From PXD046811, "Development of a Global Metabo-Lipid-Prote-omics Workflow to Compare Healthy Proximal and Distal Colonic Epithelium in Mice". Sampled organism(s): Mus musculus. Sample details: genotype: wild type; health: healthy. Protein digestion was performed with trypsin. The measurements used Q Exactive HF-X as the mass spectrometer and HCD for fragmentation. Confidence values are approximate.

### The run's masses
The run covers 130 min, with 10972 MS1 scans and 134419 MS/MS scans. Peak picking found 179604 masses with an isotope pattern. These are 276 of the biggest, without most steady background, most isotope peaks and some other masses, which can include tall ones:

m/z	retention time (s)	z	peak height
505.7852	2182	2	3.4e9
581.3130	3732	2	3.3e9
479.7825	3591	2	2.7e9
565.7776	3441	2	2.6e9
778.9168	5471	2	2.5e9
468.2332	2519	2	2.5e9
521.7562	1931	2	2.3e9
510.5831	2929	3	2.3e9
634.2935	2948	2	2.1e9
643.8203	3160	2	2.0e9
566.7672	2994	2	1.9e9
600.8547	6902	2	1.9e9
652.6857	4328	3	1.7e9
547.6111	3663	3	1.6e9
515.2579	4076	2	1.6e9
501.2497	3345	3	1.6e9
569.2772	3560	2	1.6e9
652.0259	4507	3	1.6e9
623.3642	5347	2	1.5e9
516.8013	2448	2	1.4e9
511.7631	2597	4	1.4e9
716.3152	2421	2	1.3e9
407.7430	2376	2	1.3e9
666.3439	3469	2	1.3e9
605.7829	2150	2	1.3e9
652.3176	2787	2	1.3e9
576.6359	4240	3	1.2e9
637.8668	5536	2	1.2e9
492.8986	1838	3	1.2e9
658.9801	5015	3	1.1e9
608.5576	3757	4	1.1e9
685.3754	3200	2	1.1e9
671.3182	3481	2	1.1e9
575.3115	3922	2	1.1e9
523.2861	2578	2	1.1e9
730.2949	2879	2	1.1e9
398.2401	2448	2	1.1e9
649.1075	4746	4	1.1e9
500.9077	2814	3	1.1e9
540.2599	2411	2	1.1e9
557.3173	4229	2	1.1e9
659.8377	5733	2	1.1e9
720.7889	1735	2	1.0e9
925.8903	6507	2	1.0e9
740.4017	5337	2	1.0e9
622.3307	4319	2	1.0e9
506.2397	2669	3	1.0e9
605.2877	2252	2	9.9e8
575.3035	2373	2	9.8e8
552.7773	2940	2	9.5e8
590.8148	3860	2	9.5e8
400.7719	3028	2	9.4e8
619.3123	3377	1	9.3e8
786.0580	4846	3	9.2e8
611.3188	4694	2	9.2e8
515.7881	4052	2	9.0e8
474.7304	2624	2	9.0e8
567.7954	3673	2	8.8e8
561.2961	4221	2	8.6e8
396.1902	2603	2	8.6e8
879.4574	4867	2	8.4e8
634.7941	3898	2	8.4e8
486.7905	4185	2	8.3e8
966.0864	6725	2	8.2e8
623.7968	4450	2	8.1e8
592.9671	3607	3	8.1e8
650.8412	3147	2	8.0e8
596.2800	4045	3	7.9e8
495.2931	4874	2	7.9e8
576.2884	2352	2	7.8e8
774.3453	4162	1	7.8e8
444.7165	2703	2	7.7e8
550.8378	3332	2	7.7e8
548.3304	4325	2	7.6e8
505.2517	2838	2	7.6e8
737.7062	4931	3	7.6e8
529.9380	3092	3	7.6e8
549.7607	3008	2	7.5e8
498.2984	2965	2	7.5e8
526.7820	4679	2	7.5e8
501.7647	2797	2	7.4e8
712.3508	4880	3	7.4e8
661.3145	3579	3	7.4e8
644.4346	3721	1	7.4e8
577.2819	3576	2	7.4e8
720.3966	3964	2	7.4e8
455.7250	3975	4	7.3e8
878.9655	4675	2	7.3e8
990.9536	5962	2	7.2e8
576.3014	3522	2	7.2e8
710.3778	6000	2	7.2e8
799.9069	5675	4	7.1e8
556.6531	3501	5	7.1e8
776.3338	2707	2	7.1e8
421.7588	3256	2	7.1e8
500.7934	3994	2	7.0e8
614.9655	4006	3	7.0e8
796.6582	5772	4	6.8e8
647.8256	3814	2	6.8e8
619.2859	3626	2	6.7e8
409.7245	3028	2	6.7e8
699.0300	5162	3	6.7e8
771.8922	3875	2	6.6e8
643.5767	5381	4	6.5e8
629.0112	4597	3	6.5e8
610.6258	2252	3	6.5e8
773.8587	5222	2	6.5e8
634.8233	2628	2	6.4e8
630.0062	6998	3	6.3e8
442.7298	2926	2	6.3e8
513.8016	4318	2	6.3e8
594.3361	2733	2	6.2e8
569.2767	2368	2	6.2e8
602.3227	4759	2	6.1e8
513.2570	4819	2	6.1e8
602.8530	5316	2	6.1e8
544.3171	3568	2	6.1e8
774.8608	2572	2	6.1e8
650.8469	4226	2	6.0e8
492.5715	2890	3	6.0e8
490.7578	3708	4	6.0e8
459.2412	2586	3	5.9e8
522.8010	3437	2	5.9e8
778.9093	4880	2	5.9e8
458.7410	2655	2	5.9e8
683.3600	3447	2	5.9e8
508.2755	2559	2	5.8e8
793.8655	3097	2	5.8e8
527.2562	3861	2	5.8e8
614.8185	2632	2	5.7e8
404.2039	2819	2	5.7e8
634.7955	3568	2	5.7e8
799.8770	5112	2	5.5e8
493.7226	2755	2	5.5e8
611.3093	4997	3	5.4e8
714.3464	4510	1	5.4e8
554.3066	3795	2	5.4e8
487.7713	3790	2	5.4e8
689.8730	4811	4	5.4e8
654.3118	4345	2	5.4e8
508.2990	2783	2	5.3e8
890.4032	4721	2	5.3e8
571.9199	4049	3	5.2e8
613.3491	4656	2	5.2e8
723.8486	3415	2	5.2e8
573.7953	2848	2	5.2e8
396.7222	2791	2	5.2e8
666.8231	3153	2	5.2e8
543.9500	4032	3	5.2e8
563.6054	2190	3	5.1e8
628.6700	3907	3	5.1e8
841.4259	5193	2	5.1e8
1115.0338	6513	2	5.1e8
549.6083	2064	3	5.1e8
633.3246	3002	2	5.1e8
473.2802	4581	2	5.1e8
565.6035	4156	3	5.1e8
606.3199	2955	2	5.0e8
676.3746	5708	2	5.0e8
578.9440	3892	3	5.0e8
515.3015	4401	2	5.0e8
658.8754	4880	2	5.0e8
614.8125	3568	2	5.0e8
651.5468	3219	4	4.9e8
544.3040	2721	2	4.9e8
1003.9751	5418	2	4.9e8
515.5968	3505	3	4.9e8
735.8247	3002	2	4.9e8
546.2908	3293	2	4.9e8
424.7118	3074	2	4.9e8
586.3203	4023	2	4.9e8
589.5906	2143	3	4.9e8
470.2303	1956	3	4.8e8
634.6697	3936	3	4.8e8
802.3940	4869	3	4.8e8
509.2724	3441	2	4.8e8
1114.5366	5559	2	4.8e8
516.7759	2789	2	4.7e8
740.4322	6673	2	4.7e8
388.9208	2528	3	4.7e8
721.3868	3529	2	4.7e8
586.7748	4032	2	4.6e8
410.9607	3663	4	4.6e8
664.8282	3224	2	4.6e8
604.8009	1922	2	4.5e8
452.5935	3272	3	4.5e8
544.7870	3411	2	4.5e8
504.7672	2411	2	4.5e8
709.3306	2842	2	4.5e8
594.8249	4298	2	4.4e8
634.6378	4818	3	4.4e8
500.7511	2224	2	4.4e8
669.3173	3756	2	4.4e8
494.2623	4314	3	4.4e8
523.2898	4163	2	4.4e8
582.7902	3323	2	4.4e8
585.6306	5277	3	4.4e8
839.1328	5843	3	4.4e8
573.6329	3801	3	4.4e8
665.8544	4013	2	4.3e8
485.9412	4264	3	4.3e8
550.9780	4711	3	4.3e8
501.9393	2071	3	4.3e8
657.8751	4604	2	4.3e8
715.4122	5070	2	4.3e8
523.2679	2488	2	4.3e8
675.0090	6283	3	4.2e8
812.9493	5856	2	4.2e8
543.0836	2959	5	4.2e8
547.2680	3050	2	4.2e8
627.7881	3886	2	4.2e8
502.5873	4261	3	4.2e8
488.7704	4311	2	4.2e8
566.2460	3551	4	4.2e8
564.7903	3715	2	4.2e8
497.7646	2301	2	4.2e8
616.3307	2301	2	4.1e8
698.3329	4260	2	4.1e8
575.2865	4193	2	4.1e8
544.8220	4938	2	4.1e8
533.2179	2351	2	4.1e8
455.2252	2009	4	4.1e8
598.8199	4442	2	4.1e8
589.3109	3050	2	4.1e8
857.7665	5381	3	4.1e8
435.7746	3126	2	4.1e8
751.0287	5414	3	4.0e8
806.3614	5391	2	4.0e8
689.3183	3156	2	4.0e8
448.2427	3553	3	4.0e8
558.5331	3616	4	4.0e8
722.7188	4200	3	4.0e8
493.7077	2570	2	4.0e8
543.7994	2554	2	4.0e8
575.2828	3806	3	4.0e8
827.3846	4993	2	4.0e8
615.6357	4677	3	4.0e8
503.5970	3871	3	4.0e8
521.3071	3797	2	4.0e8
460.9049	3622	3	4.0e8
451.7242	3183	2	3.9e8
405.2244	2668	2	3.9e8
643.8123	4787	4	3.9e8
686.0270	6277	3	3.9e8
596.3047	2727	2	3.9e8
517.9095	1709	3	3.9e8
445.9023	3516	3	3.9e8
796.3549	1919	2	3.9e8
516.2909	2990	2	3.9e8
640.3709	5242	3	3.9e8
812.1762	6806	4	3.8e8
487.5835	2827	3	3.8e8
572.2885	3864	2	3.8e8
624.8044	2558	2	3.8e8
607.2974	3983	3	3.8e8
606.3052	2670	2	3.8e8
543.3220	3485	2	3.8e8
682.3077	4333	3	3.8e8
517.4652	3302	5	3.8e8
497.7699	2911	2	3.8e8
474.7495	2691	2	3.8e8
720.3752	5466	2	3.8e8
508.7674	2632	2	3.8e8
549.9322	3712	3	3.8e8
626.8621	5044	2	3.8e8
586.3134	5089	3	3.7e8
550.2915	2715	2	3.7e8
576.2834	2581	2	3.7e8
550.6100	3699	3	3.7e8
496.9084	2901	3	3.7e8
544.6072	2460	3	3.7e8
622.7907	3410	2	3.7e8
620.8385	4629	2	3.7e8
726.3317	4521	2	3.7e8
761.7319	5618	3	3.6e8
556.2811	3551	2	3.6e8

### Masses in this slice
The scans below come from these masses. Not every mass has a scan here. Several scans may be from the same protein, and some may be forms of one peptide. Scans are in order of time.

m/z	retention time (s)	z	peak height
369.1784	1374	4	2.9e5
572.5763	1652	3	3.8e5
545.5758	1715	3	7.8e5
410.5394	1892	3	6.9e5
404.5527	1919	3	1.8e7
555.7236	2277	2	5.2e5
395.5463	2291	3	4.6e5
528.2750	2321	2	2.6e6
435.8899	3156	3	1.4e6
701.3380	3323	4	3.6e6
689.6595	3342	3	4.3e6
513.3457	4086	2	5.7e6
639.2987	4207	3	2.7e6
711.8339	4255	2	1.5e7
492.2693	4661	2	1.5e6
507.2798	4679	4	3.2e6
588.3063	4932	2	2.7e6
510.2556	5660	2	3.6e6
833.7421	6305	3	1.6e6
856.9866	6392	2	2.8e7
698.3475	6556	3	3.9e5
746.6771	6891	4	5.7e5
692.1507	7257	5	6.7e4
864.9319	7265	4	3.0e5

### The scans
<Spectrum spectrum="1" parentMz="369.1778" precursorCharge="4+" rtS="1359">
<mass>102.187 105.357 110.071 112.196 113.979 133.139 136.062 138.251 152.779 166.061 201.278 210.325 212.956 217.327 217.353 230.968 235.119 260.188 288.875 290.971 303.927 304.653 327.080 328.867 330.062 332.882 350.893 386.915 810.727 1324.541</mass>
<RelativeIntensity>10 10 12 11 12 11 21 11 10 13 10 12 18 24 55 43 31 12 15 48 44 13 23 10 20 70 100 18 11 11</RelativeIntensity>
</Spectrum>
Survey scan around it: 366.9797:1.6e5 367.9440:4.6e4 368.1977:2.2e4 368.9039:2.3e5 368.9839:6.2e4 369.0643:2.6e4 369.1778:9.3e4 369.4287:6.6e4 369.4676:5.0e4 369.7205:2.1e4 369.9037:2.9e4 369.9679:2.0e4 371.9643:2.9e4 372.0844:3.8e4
Assignments: {"y5^2": 304.653}
Possible identities:
1. YDDVSGKTEQFGK [tentative, 60%]
2. something else [tentative, 40%]

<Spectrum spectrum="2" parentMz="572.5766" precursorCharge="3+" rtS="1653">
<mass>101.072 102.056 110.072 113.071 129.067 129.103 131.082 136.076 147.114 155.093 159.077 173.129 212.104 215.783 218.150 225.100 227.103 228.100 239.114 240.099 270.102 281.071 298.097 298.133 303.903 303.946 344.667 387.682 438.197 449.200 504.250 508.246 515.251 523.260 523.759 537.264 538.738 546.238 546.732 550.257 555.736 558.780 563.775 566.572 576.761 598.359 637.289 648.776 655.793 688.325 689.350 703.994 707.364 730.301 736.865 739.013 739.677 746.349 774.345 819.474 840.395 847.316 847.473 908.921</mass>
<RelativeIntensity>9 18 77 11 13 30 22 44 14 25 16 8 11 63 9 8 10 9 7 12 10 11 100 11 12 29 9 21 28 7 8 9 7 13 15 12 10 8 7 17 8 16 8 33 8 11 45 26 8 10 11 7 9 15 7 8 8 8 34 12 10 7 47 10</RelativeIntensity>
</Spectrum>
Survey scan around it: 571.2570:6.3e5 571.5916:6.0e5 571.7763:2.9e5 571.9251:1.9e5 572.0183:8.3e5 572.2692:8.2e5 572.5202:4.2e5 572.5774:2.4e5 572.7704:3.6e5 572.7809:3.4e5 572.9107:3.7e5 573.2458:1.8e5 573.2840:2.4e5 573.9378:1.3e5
Assignments: {"y1": 147.114, "y6": 688.325, "y6^2": 344.667, "y11^2": 648.776, "y12^2": 730.301, "y1-H2O": 129.103, "y9-H2O^2": 538.738, "b2-H2O": 239.114, "b2-NH3": 240.099, "b7-H2O": 847.316, "a1": 101.072, "precursor-H2O^3": 566.572, "E immonium": 102.056, "H immonium": 110.072, "Y immonium": 136.076}
Possible identities:
1. QQYSDQDYHSSTEK [good, 90%]

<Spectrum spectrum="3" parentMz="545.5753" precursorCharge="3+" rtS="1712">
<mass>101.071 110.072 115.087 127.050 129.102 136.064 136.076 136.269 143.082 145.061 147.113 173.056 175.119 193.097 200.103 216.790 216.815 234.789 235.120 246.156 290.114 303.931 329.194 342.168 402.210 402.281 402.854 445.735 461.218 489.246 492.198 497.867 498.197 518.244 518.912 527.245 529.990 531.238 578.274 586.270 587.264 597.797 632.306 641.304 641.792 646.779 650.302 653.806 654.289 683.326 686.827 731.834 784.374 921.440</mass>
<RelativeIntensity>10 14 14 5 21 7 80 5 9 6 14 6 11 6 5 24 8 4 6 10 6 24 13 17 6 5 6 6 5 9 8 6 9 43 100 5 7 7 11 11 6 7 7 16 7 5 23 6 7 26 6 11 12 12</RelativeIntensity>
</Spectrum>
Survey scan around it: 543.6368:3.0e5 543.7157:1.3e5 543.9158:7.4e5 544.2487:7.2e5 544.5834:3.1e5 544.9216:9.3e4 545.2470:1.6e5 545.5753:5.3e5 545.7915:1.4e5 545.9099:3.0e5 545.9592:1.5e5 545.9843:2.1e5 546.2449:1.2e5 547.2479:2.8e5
Assignments: {"y1": 175.119, "y3": 329.194, "y5": 586.270, "y6": 683.326, "y6^2": 342.168, "y7": 784.374, "y8": 921.440, "y8^2": 461.218, "y10^2": 578.274, "y12^2": 650.302, "y13^2": 731.834, "b2": 173.056, "y12-H2O^2": 641.304, "y12-NH3^2": 641.792, "a2": 145.061, "H immonium": 110.072, "Y immonium": 136.076}
Possible identities:
1. DGYGSPHHTPPC[Carbamidomethyl]GPR [firm, 99%]

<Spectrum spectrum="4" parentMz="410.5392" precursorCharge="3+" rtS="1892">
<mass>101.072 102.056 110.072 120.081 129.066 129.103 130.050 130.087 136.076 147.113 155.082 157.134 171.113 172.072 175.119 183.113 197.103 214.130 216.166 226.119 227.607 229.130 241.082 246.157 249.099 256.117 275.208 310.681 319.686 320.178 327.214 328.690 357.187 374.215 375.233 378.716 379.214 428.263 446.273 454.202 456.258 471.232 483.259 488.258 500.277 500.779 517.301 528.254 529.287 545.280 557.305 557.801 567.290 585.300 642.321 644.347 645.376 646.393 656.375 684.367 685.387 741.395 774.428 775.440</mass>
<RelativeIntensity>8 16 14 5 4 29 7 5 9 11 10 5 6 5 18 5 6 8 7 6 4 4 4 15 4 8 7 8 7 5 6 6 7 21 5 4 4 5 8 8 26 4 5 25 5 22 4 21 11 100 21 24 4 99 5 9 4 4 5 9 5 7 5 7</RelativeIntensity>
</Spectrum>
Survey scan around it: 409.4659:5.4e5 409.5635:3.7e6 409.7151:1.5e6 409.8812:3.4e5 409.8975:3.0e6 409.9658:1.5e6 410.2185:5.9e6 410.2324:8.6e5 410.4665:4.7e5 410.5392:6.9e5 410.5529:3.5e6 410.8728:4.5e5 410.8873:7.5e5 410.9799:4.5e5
Assignments: {"y1": 175.119, "y3": 375.233, "y4": 446.273, "b10^2": 528.254, "y4-H2O": 428.263, "a1": 101.072, "H immonium": 110.072, "Y immonium": 136.076}
Possible identities:
1. QGHPNSYALSR [tentative, 60%]
2. something else [tentative, 40%]
Further peaks fit a co-eluting peptide: GRLEEVGNQAR [z=3] - b2 214.130, y2 246.157, b3 327.214, y3 374.215, b4 456.258, y4 488.258, y5 545.280, b5 585.300, y6 644.347, b6 684.367

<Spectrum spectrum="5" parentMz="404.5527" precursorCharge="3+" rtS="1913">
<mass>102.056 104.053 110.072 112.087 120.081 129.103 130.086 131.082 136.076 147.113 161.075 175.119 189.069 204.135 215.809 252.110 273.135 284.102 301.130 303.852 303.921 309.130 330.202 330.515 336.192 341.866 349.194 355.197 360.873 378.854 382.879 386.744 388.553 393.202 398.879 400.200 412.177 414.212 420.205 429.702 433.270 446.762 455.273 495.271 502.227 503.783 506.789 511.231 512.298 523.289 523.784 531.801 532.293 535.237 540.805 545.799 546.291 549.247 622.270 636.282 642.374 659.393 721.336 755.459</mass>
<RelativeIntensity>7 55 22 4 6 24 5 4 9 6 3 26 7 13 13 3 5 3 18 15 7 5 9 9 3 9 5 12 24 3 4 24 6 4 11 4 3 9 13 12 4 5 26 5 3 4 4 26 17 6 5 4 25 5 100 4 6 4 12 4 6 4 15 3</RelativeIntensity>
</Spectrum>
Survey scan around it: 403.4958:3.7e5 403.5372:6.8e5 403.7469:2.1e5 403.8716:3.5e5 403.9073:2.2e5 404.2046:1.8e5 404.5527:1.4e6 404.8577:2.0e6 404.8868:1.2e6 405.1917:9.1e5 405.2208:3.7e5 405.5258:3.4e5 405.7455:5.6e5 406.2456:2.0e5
Assignments: {"y1": 175.119, "y5": 659.393, "y5^2": 330.202, "y6^2": 386.744, "y7^2": 455.273, "y7^3": 303.852, "y8^2": 512.298, "y8^3": 341.866, "y9^2": 540.805, "y9^3": 360.873, "b2": 189.069, "y5-NH3": 642.374, "y6-NH3": 755.459, "y7-NH3^2": 446.762, "y8-NH3^2": 503.783, "y9-H2O^2": 531.801, "y9-NH3^2": 532.293, "a2": 161.075, "precursor-NH3^3": 398.879, "NH internal": 252.110, "GNH internal": 309.130, "M immonium": 104.053, "H immonium": 110.072, "R-NH3 immonium": 112.087}
Possible identities:
1. MGNHLTNLRR [firm, 99%]

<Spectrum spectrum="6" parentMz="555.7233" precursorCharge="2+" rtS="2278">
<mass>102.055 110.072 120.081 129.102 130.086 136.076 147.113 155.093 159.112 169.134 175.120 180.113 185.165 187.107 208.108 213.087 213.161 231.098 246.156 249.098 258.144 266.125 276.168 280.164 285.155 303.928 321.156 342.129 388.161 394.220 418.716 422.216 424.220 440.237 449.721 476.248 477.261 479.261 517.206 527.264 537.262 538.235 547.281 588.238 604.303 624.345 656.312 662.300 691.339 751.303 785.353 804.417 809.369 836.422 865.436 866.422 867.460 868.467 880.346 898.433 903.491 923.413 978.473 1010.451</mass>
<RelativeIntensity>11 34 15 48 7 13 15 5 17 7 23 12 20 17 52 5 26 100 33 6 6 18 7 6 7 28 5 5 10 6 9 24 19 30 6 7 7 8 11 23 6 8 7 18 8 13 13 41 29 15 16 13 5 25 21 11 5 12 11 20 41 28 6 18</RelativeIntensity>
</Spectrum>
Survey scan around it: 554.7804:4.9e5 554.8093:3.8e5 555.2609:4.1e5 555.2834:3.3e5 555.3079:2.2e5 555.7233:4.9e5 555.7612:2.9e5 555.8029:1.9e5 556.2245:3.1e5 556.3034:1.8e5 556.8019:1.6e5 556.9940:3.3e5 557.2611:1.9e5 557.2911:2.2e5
Assignments: {"y2": 231.098, "b3": 388.161, "b4": 517.206, "b5": 588.238, "b6": 751.303, "b7": 880.346, "y2-H2O": 213.087, "y3-H2O": 342.129, "E immonium": 102.055, "H immonium": 110.072, "Y immonium": 136.076}
Possible identities:
1. SYHEAYEPD [firm, 98%]

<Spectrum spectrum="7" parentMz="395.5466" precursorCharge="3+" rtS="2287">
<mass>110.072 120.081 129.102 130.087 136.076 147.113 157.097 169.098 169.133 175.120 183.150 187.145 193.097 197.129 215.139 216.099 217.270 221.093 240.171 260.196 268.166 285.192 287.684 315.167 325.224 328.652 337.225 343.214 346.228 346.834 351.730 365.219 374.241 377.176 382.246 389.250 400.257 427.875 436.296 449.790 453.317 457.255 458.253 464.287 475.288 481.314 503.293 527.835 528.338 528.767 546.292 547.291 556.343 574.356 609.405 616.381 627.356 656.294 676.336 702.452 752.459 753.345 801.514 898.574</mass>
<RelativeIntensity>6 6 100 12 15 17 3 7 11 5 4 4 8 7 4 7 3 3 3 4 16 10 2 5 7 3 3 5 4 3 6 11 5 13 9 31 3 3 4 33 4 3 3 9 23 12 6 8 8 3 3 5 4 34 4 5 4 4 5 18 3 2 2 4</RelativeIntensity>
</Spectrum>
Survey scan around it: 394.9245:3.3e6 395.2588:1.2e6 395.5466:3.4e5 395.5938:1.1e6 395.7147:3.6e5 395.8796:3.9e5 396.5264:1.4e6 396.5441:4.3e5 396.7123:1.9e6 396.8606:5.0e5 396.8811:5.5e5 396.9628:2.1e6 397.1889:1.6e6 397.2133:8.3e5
Assignments: {"y1": 175.120, "y4": 503.293, "y5": 616.381, "y9^2": 528.767, "H immonium": 110.072}
Possible identities:
1. KMGN[Deamidated]HLTNLR [tentative, 55%]
2. something else [tentative, 45%]

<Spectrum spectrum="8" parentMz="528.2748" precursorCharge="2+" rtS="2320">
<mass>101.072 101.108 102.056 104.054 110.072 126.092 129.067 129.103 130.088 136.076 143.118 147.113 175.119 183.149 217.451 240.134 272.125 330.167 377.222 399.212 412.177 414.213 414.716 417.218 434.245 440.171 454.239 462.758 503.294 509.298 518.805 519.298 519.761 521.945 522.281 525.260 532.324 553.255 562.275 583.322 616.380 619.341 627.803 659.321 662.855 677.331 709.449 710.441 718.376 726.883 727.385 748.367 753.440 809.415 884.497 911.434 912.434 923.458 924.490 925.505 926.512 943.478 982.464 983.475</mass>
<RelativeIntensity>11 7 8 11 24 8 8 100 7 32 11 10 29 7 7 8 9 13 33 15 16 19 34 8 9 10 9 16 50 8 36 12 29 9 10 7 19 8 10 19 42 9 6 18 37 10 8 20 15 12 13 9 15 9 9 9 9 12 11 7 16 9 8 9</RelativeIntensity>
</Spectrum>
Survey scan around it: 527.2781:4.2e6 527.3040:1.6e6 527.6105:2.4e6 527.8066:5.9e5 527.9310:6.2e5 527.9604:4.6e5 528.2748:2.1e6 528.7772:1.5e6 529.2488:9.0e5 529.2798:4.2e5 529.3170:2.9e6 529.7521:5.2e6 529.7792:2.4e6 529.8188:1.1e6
Compared with scan 5, this peptide measures about 156.10 Da lighter. The peaks in common include scan 5's y1. Moved by the same mass, divided by the ion's charge: that scan's y5 to 503.294 (y4 here), y7^2 to 377.222 (y6^2 here), y8^2 to 434.245 (y7^2 here), y9^2 to 462.758 (y8^2 here).
Assignments: {"y1": 175.119, "y4": 503.294, "y5": 616.380, "y6": 753.440, "y6^2": 377.222, "y7^2": 434.245, "y8^2": 462.758, "b4": 440.171, "b5": 553.255, "y8-NH3^2": 454.239, "a4": 412.177, "a5": 525.260, "precursor-NH3^2": 519.761, "M immonium": 104.054, "H immonium": 110.072}
Possible identities:
1. MGNHLTNLR [firm, 99%]
Further peaks fit a co-eluting peptide: TDRPLPENPYHSR [z=3] - y3 399.212, y4 562.275, b5 583.322, b7 809.415, b8 923.458

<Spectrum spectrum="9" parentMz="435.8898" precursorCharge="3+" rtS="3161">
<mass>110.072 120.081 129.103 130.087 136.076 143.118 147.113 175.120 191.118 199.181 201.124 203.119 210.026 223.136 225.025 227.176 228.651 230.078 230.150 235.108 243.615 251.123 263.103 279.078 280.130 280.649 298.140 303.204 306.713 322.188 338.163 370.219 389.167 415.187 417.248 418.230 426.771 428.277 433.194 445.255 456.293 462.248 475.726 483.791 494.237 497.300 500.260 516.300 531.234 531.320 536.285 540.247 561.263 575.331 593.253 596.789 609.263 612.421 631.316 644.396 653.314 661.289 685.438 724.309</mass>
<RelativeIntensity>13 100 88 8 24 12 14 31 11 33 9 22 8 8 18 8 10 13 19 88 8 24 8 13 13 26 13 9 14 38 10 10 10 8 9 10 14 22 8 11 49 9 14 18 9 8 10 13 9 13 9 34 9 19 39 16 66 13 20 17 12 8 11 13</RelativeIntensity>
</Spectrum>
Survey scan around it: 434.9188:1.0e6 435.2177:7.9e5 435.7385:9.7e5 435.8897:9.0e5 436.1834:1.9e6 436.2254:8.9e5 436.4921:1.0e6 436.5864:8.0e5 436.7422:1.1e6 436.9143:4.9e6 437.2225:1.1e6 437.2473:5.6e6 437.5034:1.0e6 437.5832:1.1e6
Assignments: {"y1": 175.120, "y4^2": 223.136, "y5^2": 280.649, "y6^2": 338.163, "y8^2": 475.726, "y9^2": 540.247, "y10^2": 596.789, "b2": 227.176, "a2": 199.181, "F immonium": 120.081}
Possible identities:
1. LLEFQN[Deamidated]DRGGR [good, 90%]

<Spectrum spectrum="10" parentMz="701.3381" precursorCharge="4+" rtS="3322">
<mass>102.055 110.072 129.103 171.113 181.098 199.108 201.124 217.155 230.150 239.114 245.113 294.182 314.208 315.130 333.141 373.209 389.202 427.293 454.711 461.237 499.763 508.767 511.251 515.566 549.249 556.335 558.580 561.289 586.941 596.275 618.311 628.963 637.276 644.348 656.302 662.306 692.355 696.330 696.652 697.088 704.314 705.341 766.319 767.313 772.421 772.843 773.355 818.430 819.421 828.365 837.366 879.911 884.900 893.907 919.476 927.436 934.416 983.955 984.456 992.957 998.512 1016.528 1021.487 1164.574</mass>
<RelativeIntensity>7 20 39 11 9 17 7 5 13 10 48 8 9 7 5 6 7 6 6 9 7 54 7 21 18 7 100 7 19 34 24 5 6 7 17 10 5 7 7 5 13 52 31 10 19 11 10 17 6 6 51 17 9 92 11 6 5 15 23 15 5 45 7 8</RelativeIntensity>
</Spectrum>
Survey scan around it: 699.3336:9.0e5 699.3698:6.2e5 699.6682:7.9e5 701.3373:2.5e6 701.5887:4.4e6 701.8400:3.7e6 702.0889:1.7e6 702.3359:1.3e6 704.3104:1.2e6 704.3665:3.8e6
Assignments: {"y2": 245.113, "y3": 373.209, "y5": 561.289, "y6": 618.311, "y7": 705.341, "y8": 818.430, "y9": 919.476, "y10": 1016.528, "y10^2": 508.767, "b5": 637.276, "b6": 766.319, "b8": 934.416, "b10^2": 596.275, "b12^2": 704.314, "b13^2": 772.843, "b13^3": 515.566, "b14^2": 837.366, "b14^3": 558.580, "b15^2": 893.907, "b17^2": 992.957, "b17^3": 662.306, "y10-H2O": 998.512, "y10-H2O^2": 499.763, "b14-H2O^2": 828.365, "b15-H2O^2": 884.900, "b17-H2O^2": 983.955, "PT-CO internal": 171.113, "PT-H2O internal": 181.098, "PT internal": 199.108, "IS internal": 201.124, "TK internal": 230.150, "SGST internal": 333.141, "E immonium": 102.055, "H immonium": 110.072, "b17-H2O^2 M+1": 984.456}
Possible identities:
1. YRDMAEPAKETDHEIPTISGSTKPE [firm, 99%]

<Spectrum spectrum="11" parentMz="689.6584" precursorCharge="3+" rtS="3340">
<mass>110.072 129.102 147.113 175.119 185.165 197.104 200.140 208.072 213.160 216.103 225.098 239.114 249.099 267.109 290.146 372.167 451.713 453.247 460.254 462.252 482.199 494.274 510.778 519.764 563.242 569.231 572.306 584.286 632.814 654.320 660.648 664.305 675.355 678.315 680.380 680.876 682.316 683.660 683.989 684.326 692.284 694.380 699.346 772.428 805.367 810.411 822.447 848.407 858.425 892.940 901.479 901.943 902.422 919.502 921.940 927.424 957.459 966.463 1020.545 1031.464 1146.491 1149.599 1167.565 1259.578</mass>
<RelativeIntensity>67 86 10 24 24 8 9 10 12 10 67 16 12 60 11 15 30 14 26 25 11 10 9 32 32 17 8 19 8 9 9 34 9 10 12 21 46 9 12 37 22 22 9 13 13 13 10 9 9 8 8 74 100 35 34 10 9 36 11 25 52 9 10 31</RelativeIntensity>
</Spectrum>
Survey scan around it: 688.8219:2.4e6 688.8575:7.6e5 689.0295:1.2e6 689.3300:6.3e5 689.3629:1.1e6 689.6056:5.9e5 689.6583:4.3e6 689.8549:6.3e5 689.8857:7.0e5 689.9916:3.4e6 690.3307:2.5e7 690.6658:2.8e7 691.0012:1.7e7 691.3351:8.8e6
Assignments: {"y1": 175.119, "y4": 494.274, "y7": 822.447, "y8": 919.502, "y8^2": 460.254, "y9": 1020.545, "y9^2": 510.778, "y10": 1149.599, "y14^2": 848.407, "y15^2": 921.940, "y16^3": 660.648, "b2": 225.098, "b3": 372.167, "a2": 197.104, "precursor-H2O^3": 683.660, "precursor-NH3^3": 683.989, "H immonium": 110.072}
Possible identities:
1. SHFEC[Carbamidomethyl]EKETPQSLAFTR [firm, 99%]

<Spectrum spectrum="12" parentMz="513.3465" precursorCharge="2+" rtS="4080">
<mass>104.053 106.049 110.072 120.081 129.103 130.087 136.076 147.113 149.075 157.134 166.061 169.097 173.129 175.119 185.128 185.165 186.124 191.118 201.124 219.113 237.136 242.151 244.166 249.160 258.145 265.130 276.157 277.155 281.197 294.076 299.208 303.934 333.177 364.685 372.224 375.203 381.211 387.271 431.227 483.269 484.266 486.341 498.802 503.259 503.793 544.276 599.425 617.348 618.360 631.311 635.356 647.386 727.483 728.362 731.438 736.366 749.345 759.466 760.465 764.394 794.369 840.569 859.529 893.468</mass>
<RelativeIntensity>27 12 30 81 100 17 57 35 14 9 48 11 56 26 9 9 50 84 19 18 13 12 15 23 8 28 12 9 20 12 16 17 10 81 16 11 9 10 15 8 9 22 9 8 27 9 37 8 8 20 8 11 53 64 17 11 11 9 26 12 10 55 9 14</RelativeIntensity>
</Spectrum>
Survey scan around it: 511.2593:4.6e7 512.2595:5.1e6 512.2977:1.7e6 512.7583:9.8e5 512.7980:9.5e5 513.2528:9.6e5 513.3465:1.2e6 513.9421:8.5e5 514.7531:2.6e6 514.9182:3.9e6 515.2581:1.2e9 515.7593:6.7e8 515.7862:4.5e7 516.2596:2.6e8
Assignments: {"y1": 175.119, "y3": 387.271, "y4": 486.341, "y5": 599.425, "y6": 727.483, "y7": 840.569, "b2": 186.124, "b3": 299.208, "b2-NH3": 169.097, "b3-H2O": 281.197}
Possible identities:
1. GKLQLVVLR [firm, 99%]

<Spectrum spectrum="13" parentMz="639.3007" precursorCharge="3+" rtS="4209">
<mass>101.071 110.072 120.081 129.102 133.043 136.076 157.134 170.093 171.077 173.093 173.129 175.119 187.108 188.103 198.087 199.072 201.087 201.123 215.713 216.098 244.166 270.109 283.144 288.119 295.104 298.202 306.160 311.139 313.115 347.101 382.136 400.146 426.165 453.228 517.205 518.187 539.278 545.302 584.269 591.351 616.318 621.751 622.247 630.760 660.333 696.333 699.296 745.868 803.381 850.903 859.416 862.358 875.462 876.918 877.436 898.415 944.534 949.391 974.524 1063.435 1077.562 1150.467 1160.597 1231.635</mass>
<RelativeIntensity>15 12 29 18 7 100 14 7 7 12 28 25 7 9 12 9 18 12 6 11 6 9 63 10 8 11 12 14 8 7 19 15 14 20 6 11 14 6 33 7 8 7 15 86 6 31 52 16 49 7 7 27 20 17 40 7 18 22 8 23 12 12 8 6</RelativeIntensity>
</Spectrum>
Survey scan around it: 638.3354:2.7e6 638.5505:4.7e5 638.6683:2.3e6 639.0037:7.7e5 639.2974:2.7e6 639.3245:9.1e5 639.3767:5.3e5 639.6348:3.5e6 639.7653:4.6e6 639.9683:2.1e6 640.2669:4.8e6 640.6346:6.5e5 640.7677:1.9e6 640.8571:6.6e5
Assignments: {"y1": 175.119, "y4": 545.302, "y5": 660.333, "y7": 875.462, "y8": 974.524, "y10": 1160.597, "y11": 1231.635, "y11^2": 616.318, "y12^2": 696.333, "y13^2": 745.868, "y14^2": 803.381, "y15^2": 876.918, "b2": 311.139, "b3": 426.165, "a2": 283.144, "C[Carbamidomethyl]AD internal": 347.101, "Q immonium": 101.071, "F immonium": 120.081, "C(cam) immonium": 133.043, "Y immonium": 136.076}
Possible identities:
1. YFDVC[Carbamidomethyl]ADAVSKDELQR [firm, 99%]
Further peaks fit a co-eluting peptide: QSNSYDMFMR [z=2] - b2 216.098, y2 306.160, y3 453.228, y4 584.269, y5 699.296, y6 862.358, y7 949.391, y8 1063.435, y9 1150.467

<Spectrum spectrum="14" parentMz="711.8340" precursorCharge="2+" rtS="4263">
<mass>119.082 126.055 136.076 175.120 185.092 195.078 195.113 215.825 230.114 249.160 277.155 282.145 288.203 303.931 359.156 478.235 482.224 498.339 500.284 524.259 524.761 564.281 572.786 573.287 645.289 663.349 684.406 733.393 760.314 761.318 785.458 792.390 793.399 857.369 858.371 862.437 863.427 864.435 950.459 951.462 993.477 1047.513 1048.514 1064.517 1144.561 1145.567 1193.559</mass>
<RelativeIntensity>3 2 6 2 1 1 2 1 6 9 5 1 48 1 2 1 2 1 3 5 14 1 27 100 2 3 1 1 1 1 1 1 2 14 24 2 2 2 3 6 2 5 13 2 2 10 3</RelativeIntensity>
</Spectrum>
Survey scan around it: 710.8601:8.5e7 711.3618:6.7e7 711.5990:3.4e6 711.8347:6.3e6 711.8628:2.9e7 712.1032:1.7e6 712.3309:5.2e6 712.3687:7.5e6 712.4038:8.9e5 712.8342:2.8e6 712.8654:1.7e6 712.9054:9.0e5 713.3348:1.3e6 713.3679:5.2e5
Assignments: {"y4": 478.235, "y7": 733.393, "y8": 862.437, "y9": 993.477, "y10": 1064.517, "y11": 1193.559, "b2": 230.114, "b3": 359.156, "b7": 761.318}
Possible identities:
1. TQEAMEAALAMEK [good, 90%]
Further peaks fit a co-eluting peptide: LYPPSAEYPDLR [z=2] - y1 175.120, b2 277.155, y2 288.203, y4 500.284, y5 663.349, y6 792.390, y7 863.427, y8 950.459, y9 1047.513, y10 1144.561

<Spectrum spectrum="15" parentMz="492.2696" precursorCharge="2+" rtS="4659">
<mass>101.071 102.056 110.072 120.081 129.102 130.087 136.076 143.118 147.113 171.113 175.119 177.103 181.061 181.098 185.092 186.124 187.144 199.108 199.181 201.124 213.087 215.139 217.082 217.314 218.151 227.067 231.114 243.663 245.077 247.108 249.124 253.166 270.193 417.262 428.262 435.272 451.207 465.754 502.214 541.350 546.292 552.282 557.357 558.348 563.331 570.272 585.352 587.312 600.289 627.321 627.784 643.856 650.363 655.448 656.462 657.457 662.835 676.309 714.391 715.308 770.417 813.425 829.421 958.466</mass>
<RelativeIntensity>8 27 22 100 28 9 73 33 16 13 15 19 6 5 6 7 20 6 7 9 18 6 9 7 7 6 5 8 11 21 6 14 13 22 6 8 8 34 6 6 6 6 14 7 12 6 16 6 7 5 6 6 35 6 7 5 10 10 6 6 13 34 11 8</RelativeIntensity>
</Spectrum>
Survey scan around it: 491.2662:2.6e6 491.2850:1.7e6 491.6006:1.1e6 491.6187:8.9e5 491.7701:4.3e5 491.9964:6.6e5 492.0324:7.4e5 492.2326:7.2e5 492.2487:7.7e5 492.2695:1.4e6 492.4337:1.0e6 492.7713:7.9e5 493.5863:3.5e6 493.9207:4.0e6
Assignments: {"y1": 175.119, "y3": 435.272, "y4": 563.331, "y5": 650.363, "y6": 813.425, "b2": 171.113, "y2-H2O": 270.193, "y3-H2O": 417.262, "a2": 143.118, "Q immonium": 101.071, "F immonium": 120.081, "Y immonium": 136.076}
Possible identities:
1. GLYSQFLR [firm, 99%]

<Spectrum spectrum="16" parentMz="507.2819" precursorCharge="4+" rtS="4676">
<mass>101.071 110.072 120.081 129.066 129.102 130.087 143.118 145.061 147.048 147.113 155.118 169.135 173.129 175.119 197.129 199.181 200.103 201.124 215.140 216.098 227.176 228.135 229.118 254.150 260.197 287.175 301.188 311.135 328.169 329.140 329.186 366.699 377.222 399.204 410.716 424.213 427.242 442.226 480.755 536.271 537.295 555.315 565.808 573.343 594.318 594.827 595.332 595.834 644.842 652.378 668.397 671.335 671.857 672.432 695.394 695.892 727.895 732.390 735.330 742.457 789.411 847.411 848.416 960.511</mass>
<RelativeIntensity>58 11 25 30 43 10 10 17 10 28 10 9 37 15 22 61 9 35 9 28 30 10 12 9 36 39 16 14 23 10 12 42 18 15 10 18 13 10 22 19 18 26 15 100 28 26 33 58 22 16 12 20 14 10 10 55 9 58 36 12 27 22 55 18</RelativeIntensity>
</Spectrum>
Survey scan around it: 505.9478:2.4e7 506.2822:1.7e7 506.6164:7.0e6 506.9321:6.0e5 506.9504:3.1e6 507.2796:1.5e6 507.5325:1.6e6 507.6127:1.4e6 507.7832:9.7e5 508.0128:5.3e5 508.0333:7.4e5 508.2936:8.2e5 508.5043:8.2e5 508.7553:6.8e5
Assignments: none
Possible identities: unknown

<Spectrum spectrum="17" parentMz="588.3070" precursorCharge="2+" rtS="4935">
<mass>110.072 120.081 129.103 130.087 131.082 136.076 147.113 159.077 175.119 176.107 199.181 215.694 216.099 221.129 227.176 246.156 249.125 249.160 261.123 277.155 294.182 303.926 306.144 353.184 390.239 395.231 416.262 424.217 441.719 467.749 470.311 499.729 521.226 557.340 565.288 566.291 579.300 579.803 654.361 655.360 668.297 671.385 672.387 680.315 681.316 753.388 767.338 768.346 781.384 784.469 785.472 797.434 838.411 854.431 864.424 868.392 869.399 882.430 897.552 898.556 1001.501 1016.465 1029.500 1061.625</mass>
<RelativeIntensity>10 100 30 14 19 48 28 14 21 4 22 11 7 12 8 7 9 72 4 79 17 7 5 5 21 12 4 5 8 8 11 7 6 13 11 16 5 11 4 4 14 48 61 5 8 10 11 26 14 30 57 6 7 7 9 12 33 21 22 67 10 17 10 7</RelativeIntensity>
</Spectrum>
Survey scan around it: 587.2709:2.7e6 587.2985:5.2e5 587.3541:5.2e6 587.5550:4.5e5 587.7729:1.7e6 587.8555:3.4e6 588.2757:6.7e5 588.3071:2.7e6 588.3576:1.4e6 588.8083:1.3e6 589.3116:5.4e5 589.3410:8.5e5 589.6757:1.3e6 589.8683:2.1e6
Assignments: {"y1": 147.113, "y2": 294.182, "y3": 395.231, "b4": 521.226, "b5": 668.297, "b6": 781.384, "b7": 882.430, "b7^2": 441.719, "b8": 1029.500, "y1-H2O": 129.103, "y1-NH3": 130.087, "y2-NH3": 277.155, "y8-H2O": 1001.501, "b7-H2O": 864.424, "a6": 753.388, "a7": 854.431, "precursor-H2O^2": 579.300, "F immonium": 120.081}
Possible identities:
1. RGFC[Carbamidomethyl]FITFK [firm, 99%]
Further peaks fit a co-eluting peptide: LYLINSPVVR [z=2] - y1 175.119, b3 390.239, y4 470.311, y5 557.340, y6 671.385, y7 784.469, y8 897.552

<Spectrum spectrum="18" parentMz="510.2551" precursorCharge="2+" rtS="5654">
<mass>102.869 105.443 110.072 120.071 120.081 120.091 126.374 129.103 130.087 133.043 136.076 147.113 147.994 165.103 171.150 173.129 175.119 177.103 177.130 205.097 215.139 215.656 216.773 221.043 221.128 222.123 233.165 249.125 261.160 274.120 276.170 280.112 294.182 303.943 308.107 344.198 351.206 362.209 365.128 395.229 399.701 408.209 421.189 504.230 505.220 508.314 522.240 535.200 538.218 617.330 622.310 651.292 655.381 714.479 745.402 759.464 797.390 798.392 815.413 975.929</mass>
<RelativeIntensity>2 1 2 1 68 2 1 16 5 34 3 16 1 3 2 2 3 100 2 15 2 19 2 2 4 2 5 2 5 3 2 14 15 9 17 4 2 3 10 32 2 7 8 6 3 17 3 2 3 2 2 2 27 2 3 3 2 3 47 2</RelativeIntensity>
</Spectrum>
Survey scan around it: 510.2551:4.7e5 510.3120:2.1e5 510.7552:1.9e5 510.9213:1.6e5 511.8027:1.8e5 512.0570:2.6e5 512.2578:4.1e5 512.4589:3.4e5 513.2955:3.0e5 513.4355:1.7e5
Compared with scan 17, the neutral mass is about 156.10 Da lighter. Recurring here: that scan's y1, y2 and y3. Moved by the same mass: scan 17's b4 to 365.128 (b3 here).
Assignments: {"y1": 147.113, "y2": 294.182, "y3": 395.229, "y4": 508.314, "y5": 655.381, "y6": 815.413, "y6^2": 408.209, "b2": 205.097, "b3": 365.128, "y1-H2O": 129.103, "y1-NH3": 130.087, "y2-H2O": 276.170, "y6-NH3": 798.392, "y6-NH3^2": 399.701, "a2": 177.103, "IT internal": 215.139, "TF-CO internal": 221.128, "FI-CO internal": 233.165, "TF internal": 249.125, "FI internal": 261.160, "FC[Carbamidomethyl]-CO internal": 280.112, "FC[Carbamidomethyl] internal": 308.107, "FIT-H2O internal": 344.198, "FIT internal": 362.209, "C[Carbamidomethyl]FI internal": 421.189, "C[Carbamidomethyl]FIT internal": 522.240, "F immonium": 120.081, "C(cam) immonium": 133.043}
Possible identities:
1. GFC[Carbamidomethyl]FITFK [firm, 99%]

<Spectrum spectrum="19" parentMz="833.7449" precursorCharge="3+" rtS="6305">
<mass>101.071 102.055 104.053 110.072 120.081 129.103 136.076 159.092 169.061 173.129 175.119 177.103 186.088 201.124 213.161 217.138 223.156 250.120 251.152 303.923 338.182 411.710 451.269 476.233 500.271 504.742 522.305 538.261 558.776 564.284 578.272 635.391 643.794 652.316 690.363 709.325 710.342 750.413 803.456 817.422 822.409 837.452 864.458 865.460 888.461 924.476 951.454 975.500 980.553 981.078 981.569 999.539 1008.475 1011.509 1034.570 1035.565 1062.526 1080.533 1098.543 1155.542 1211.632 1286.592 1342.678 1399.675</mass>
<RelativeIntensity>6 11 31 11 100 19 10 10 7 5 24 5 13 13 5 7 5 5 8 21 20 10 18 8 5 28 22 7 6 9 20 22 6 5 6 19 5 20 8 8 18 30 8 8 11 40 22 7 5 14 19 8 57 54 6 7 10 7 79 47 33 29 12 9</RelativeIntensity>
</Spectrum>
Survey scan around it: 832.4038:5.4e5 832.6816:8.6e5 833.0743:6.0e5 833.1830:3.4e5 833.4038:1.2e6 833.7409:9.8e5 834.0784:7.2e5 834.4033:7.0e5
Assignments: {"y1": 175.119, "y3": 451.269, "y4": 522.305, "y5": 635.391, "y6": 750.413, "y7": 837.452, "y8": 924.476, "y9": 1011.509, "y10": 1098.543, "y11": 1211.632, "y12": 1342.678, "b2": 251.152, "b3": 338.182, "b5": 538.261, "b6": 652.316, "b7": 709.325, "b8": 822.409, "b8^2": 411.710, "b9": 951.454, "b9^2": 476.233, "b10": 1008.475, "b10^2": 504.742, "b11": 1155.542, "b11^2": 578.272, "b12": 1286.592, "b12^2": 643.794, "b13": 1399.675, "b21^2": 1080.533, "a2": 223.156, "LS-CO internal": 173.129, "LS internal": 201.124, "E immonium": 102.055, "M immonium": 104.053, "H immonium": 110.072, "F immonium": 120.081, "Y immonium": 136.076}
Possible identities:
1. HLSAENGLEGFMLSSSSDLALYR picked at isotope +2 [firm, 99%]

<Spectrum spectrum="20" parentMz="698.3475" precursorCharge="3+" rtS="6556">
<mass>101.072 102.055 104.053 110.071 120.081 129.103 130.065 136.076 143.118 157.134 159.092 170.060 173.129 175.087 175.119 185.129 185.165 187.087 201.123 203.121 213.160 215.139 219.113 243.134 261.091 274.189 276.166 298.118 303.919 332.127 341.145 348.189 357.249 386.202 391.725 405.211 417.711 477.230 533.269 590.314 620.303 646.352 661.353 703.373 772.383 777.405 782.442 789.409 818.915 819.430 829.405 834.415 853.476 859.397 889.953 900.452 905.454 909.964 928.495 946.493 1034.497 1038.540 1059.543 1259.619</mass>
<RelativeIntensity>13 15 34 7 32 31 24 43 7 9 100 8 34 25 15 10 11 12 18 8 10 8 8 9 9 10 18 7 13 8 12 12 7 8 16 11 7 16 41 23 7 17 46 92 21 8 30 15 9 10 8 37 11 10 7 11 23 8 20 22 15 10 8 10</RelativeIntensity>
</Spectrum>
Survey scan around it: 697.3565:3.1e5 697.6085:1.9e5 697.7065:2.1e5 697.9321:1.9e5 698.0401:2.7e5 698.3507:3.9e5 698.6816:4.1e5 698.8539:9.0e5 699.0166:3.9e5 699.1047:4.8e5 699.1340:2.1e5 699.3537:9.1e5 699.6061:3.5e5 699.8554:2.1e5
Assignments: {"y1": 175.119, "y2": 276.166, "y3": 405.211, "y4": 533.269, "y5": 646.352, "y6": 703.373, "y7": 834.415, "y7^2": 417.711, "y8": 905.454, "y9": 1034.497, "b8": 928.495, "b9": 1059.543, "b11": 1259.619, "MEA internal": 332.127, "Q immonium": 101.072, "E immonium": 102.055, "M immonium": 104.053}
Possible identities:
1. LKTLEEDVMEAMGIQETR [firm, 98%]

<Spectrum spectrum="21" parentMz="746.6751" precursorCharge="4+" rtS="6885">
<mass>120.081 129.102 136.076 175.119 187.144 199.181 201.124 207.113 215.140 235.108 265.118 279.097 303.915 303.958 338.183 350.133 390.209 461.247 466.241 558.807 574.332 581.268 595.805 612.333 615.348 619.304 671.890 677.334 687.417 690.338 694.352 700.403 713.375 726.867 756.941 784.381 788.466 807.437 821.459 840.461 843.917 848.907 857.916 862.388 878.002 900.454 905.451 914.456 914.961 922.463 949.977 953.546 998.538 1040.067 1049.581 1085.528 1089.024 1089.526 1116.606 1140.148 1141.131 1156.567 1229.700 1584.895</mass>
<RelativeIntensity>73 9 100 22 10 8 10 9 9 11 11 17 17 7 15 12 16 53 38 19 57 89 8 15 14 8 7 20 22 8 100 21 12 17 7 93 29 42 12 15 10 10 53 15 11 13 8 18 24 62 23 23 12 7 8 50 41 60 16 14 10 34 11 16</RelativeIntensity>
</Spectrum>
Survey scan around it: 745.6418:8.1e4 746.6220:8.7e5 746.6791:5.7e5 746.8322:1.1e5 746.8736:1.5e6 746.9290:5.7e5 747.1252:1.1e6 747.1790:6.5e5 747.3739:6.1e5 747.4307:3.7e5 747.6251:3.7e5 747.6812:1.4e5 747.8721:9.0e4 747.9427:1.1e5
Assignments: {"y1": 175.119, "y3": 390.209, "y4": 461.247, "y5": 574.332, "y6": 687.417, "y7": 788.466, "y13^2": 700.403, "y14^2": 756.941, "y15^2": 821.459, "y16^2": 878.002, "b8": 840.461, "b9": 953.546, "b10": 1116.606, "b10^2": 558.807, "b11": 1229.700, "b11^2": 615.348, "b12^2": 671.890, "b14": 1584.895, "b19-H2O^2": 1040.067, "b21-H2O^2": 1140.148, "PKGETV internal": 612.333, "Y immonium": 136.076}
Possible identities:
1. GLVREDAVLYLLEIPKGETVTILAQSR [firm, 99%]

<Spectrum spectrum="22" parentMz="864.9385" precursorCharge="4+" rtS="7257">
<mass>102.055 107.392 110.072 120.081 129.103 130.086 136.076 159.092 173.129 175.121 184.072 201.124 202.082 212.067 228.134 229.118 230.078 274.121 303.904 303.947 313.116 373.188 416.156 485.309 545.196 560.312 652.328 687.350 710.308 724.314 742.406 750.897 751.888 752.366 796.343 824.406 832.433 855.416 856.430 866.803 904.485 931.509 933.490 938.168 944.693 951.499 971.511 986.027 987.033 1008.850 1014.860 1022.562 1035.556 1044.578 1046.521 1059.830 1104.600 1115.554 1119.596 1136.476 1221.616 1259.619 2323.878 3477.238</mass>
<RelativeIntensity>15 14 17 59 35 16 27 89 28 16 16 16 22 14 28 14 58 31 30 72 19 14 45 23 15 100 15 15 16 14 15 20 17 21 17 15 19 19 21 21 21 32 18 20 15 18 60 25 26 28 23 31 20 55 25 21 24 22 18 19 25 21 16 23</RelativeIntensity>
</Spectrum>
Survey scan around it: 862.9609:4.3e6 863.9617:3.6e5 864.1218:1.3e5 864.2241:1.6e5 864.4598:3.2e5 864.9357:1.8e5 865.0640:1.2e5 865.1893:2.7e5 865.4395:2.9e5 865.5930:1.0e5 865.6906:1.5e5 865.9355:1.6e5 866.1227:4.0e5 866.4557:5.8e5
Assignments: {"y1": 175.121, "y6": 832.433, "y7": 931.509, "y8": 1044.578, "y17^2": 986.027, "y18^2": 1035.556, "y25^3": 971.511, "b2": 230.078, "b3": 416.156, "b4": 545.196, "b2-H2O": 212.067, "a2": 202.082, "E immonium": 102.055, "H immonium": 110.072, "F immonium": 120.081, "Y immonium": 136.076, "W immonium": 159.092}
Possible identities:
1. NDWETTIENFHVVETLADNAIIVYQTHKR [good, 90%]

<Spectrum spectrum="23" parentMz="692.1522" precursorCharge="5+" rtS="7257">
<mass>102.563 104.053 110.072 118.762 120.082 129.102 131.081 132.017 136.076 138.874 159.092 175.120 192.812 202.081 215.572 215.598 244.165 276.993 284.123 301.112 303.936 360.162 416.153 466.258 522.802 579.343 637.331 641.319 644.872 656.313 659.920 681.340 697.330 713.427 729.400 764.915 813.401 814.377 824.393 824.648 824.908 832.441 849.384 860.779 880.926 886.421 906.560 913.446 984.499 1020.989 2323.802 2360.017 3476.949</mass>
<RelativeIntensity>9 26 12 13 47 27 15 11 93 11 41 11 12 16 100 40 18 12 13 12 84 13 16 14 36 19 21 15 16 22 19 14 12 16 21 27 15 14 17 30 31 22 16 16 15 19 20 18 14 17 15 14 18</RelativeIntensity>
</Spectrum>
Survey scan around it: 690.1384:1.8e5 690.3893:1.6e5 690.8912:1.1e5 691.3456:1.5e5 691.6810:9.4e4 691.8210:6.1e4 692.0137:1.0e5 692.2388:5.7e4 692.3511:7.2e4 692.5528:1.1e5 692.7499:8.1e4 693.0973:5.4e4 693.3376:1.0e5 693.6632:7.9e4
Same neutral mass as scan 22, in a different charge state and at about the same time. The peaks in common include that scan's b3, y1 and y6.
Assignments: {"y1": 175.120, "y6": 832.441, "y7^2": 466.258, "y8^2": 522.802, "y9^2": 579.343, "y12^2": 729.400, "y13^2": 764.915, "b3": 416.153, "b14-NH3^2": 849.384, "a2": 202.081, "ADN internal": 301.112, "H immonium": 110.072, "F immonium": 120.082, "Y immonium": 136.076, "W immonium": 159.092}
Possible identities:
1. NDWETTIENFHVVETLADNAIIVYQTHKR [good, 90%]

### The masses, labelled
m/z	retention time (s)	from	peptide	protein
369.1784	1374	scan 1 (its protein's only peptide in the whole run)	YDDVSGKTEQFGK (uncertain)	Tenm4, if the peptide is right (rests on one peptide)
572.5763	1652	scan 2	QQYSDQDYHSSTEK	Tjp2
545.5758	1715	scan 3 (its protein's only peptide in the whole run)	DGYGSPHHTPPC[Carbamidomethyl]GPR	Mplkip (rests on one peptide)
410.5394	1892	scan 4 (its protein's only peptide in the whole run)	QGHPNSYALSR (uncertain)	Slc35e1, if the peptide is right (rests on one peptide)
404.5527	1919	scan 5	MGNHLTNLRR	Ftl1
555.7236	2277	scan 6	SYHEAYEPD	Tjp2
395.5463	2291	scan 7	KMGN[Deamidated]HLTNLR (uncertain)	Ftl1, if the peptide is right
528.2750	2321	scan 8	MGNHLTNLR	Ftl1
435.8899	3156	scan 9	LLEFQN[Deamidated]DRGGR	Ftl1
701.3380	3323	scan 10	YRDMAEPAKETDHEIPTISGSTKPE	Slc6a14
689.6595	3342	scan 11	SHFEC[Carbamidomethyl]EKETPQSLAFTR	Tjp2
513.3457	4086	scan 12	GKLQLVVLR	Tjp2
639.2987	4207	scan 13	YFDVC[Carbamidomethyl]ADAVSKDELQR	Cert1
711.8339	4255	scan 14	TQEAMEAALAMEK	Ftl1
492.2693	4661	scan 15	GLYSQFLR	Tbc1d13
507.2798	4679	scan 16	unknown	-
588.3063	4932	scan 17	RGFC[Carbamidomethyl]FITFK	Hnrnpd
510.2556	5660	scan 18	GFC[Carbamidomethyl]FITFK	Hnrnpd
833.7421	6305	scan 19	HLSAENGLEGFMLSSSSDLALYR picked at isotope +2	Cpd
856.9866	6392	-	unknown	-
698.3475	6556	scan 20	LKTLEEDVMEAMGIQETR	Mrpl24
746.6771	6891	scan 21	GLVREDAVLYLLEIPKGETVTILAQSR	Tjp2
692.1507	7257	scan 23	NDWETTIENFHVVETLADNAIIVYQTHKR	Cert1
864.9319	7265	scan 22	NDWETTIENFHVVETLADNAIIVYQTHKR	Cert1

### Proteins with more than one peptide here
- Scans 2, 6, 11, 12 and 21: 5 peptides of Tight junction protein 2 (Tjp2, Q9Z0U1). These scans cover residues 225-233, 355-363, 401-414, 545-571 and 591-607 of its 1167 residues.
- Scans 5, 8, 9 and 14: 4 peptides of Ferritin light chain 1 (Ftl1, P29391). These scans cover residues 66-76, 93-105 and 145-154 of its 183 residues. Scan 7 may belong here too.
- Scans 13, 22 and 23: 2 peptides of Ceramide transfer protein (Cert1, Q9EQG9). These scans cover residues 181-196 and 469-497 of its 624 residues.
- Scans 17 and 18: 2 peptides of Heterogeneous nuclear ribonucleoprotein D0 (Hnrnpd, Q60668). These scans cover residues 223-231 of its 355 residues.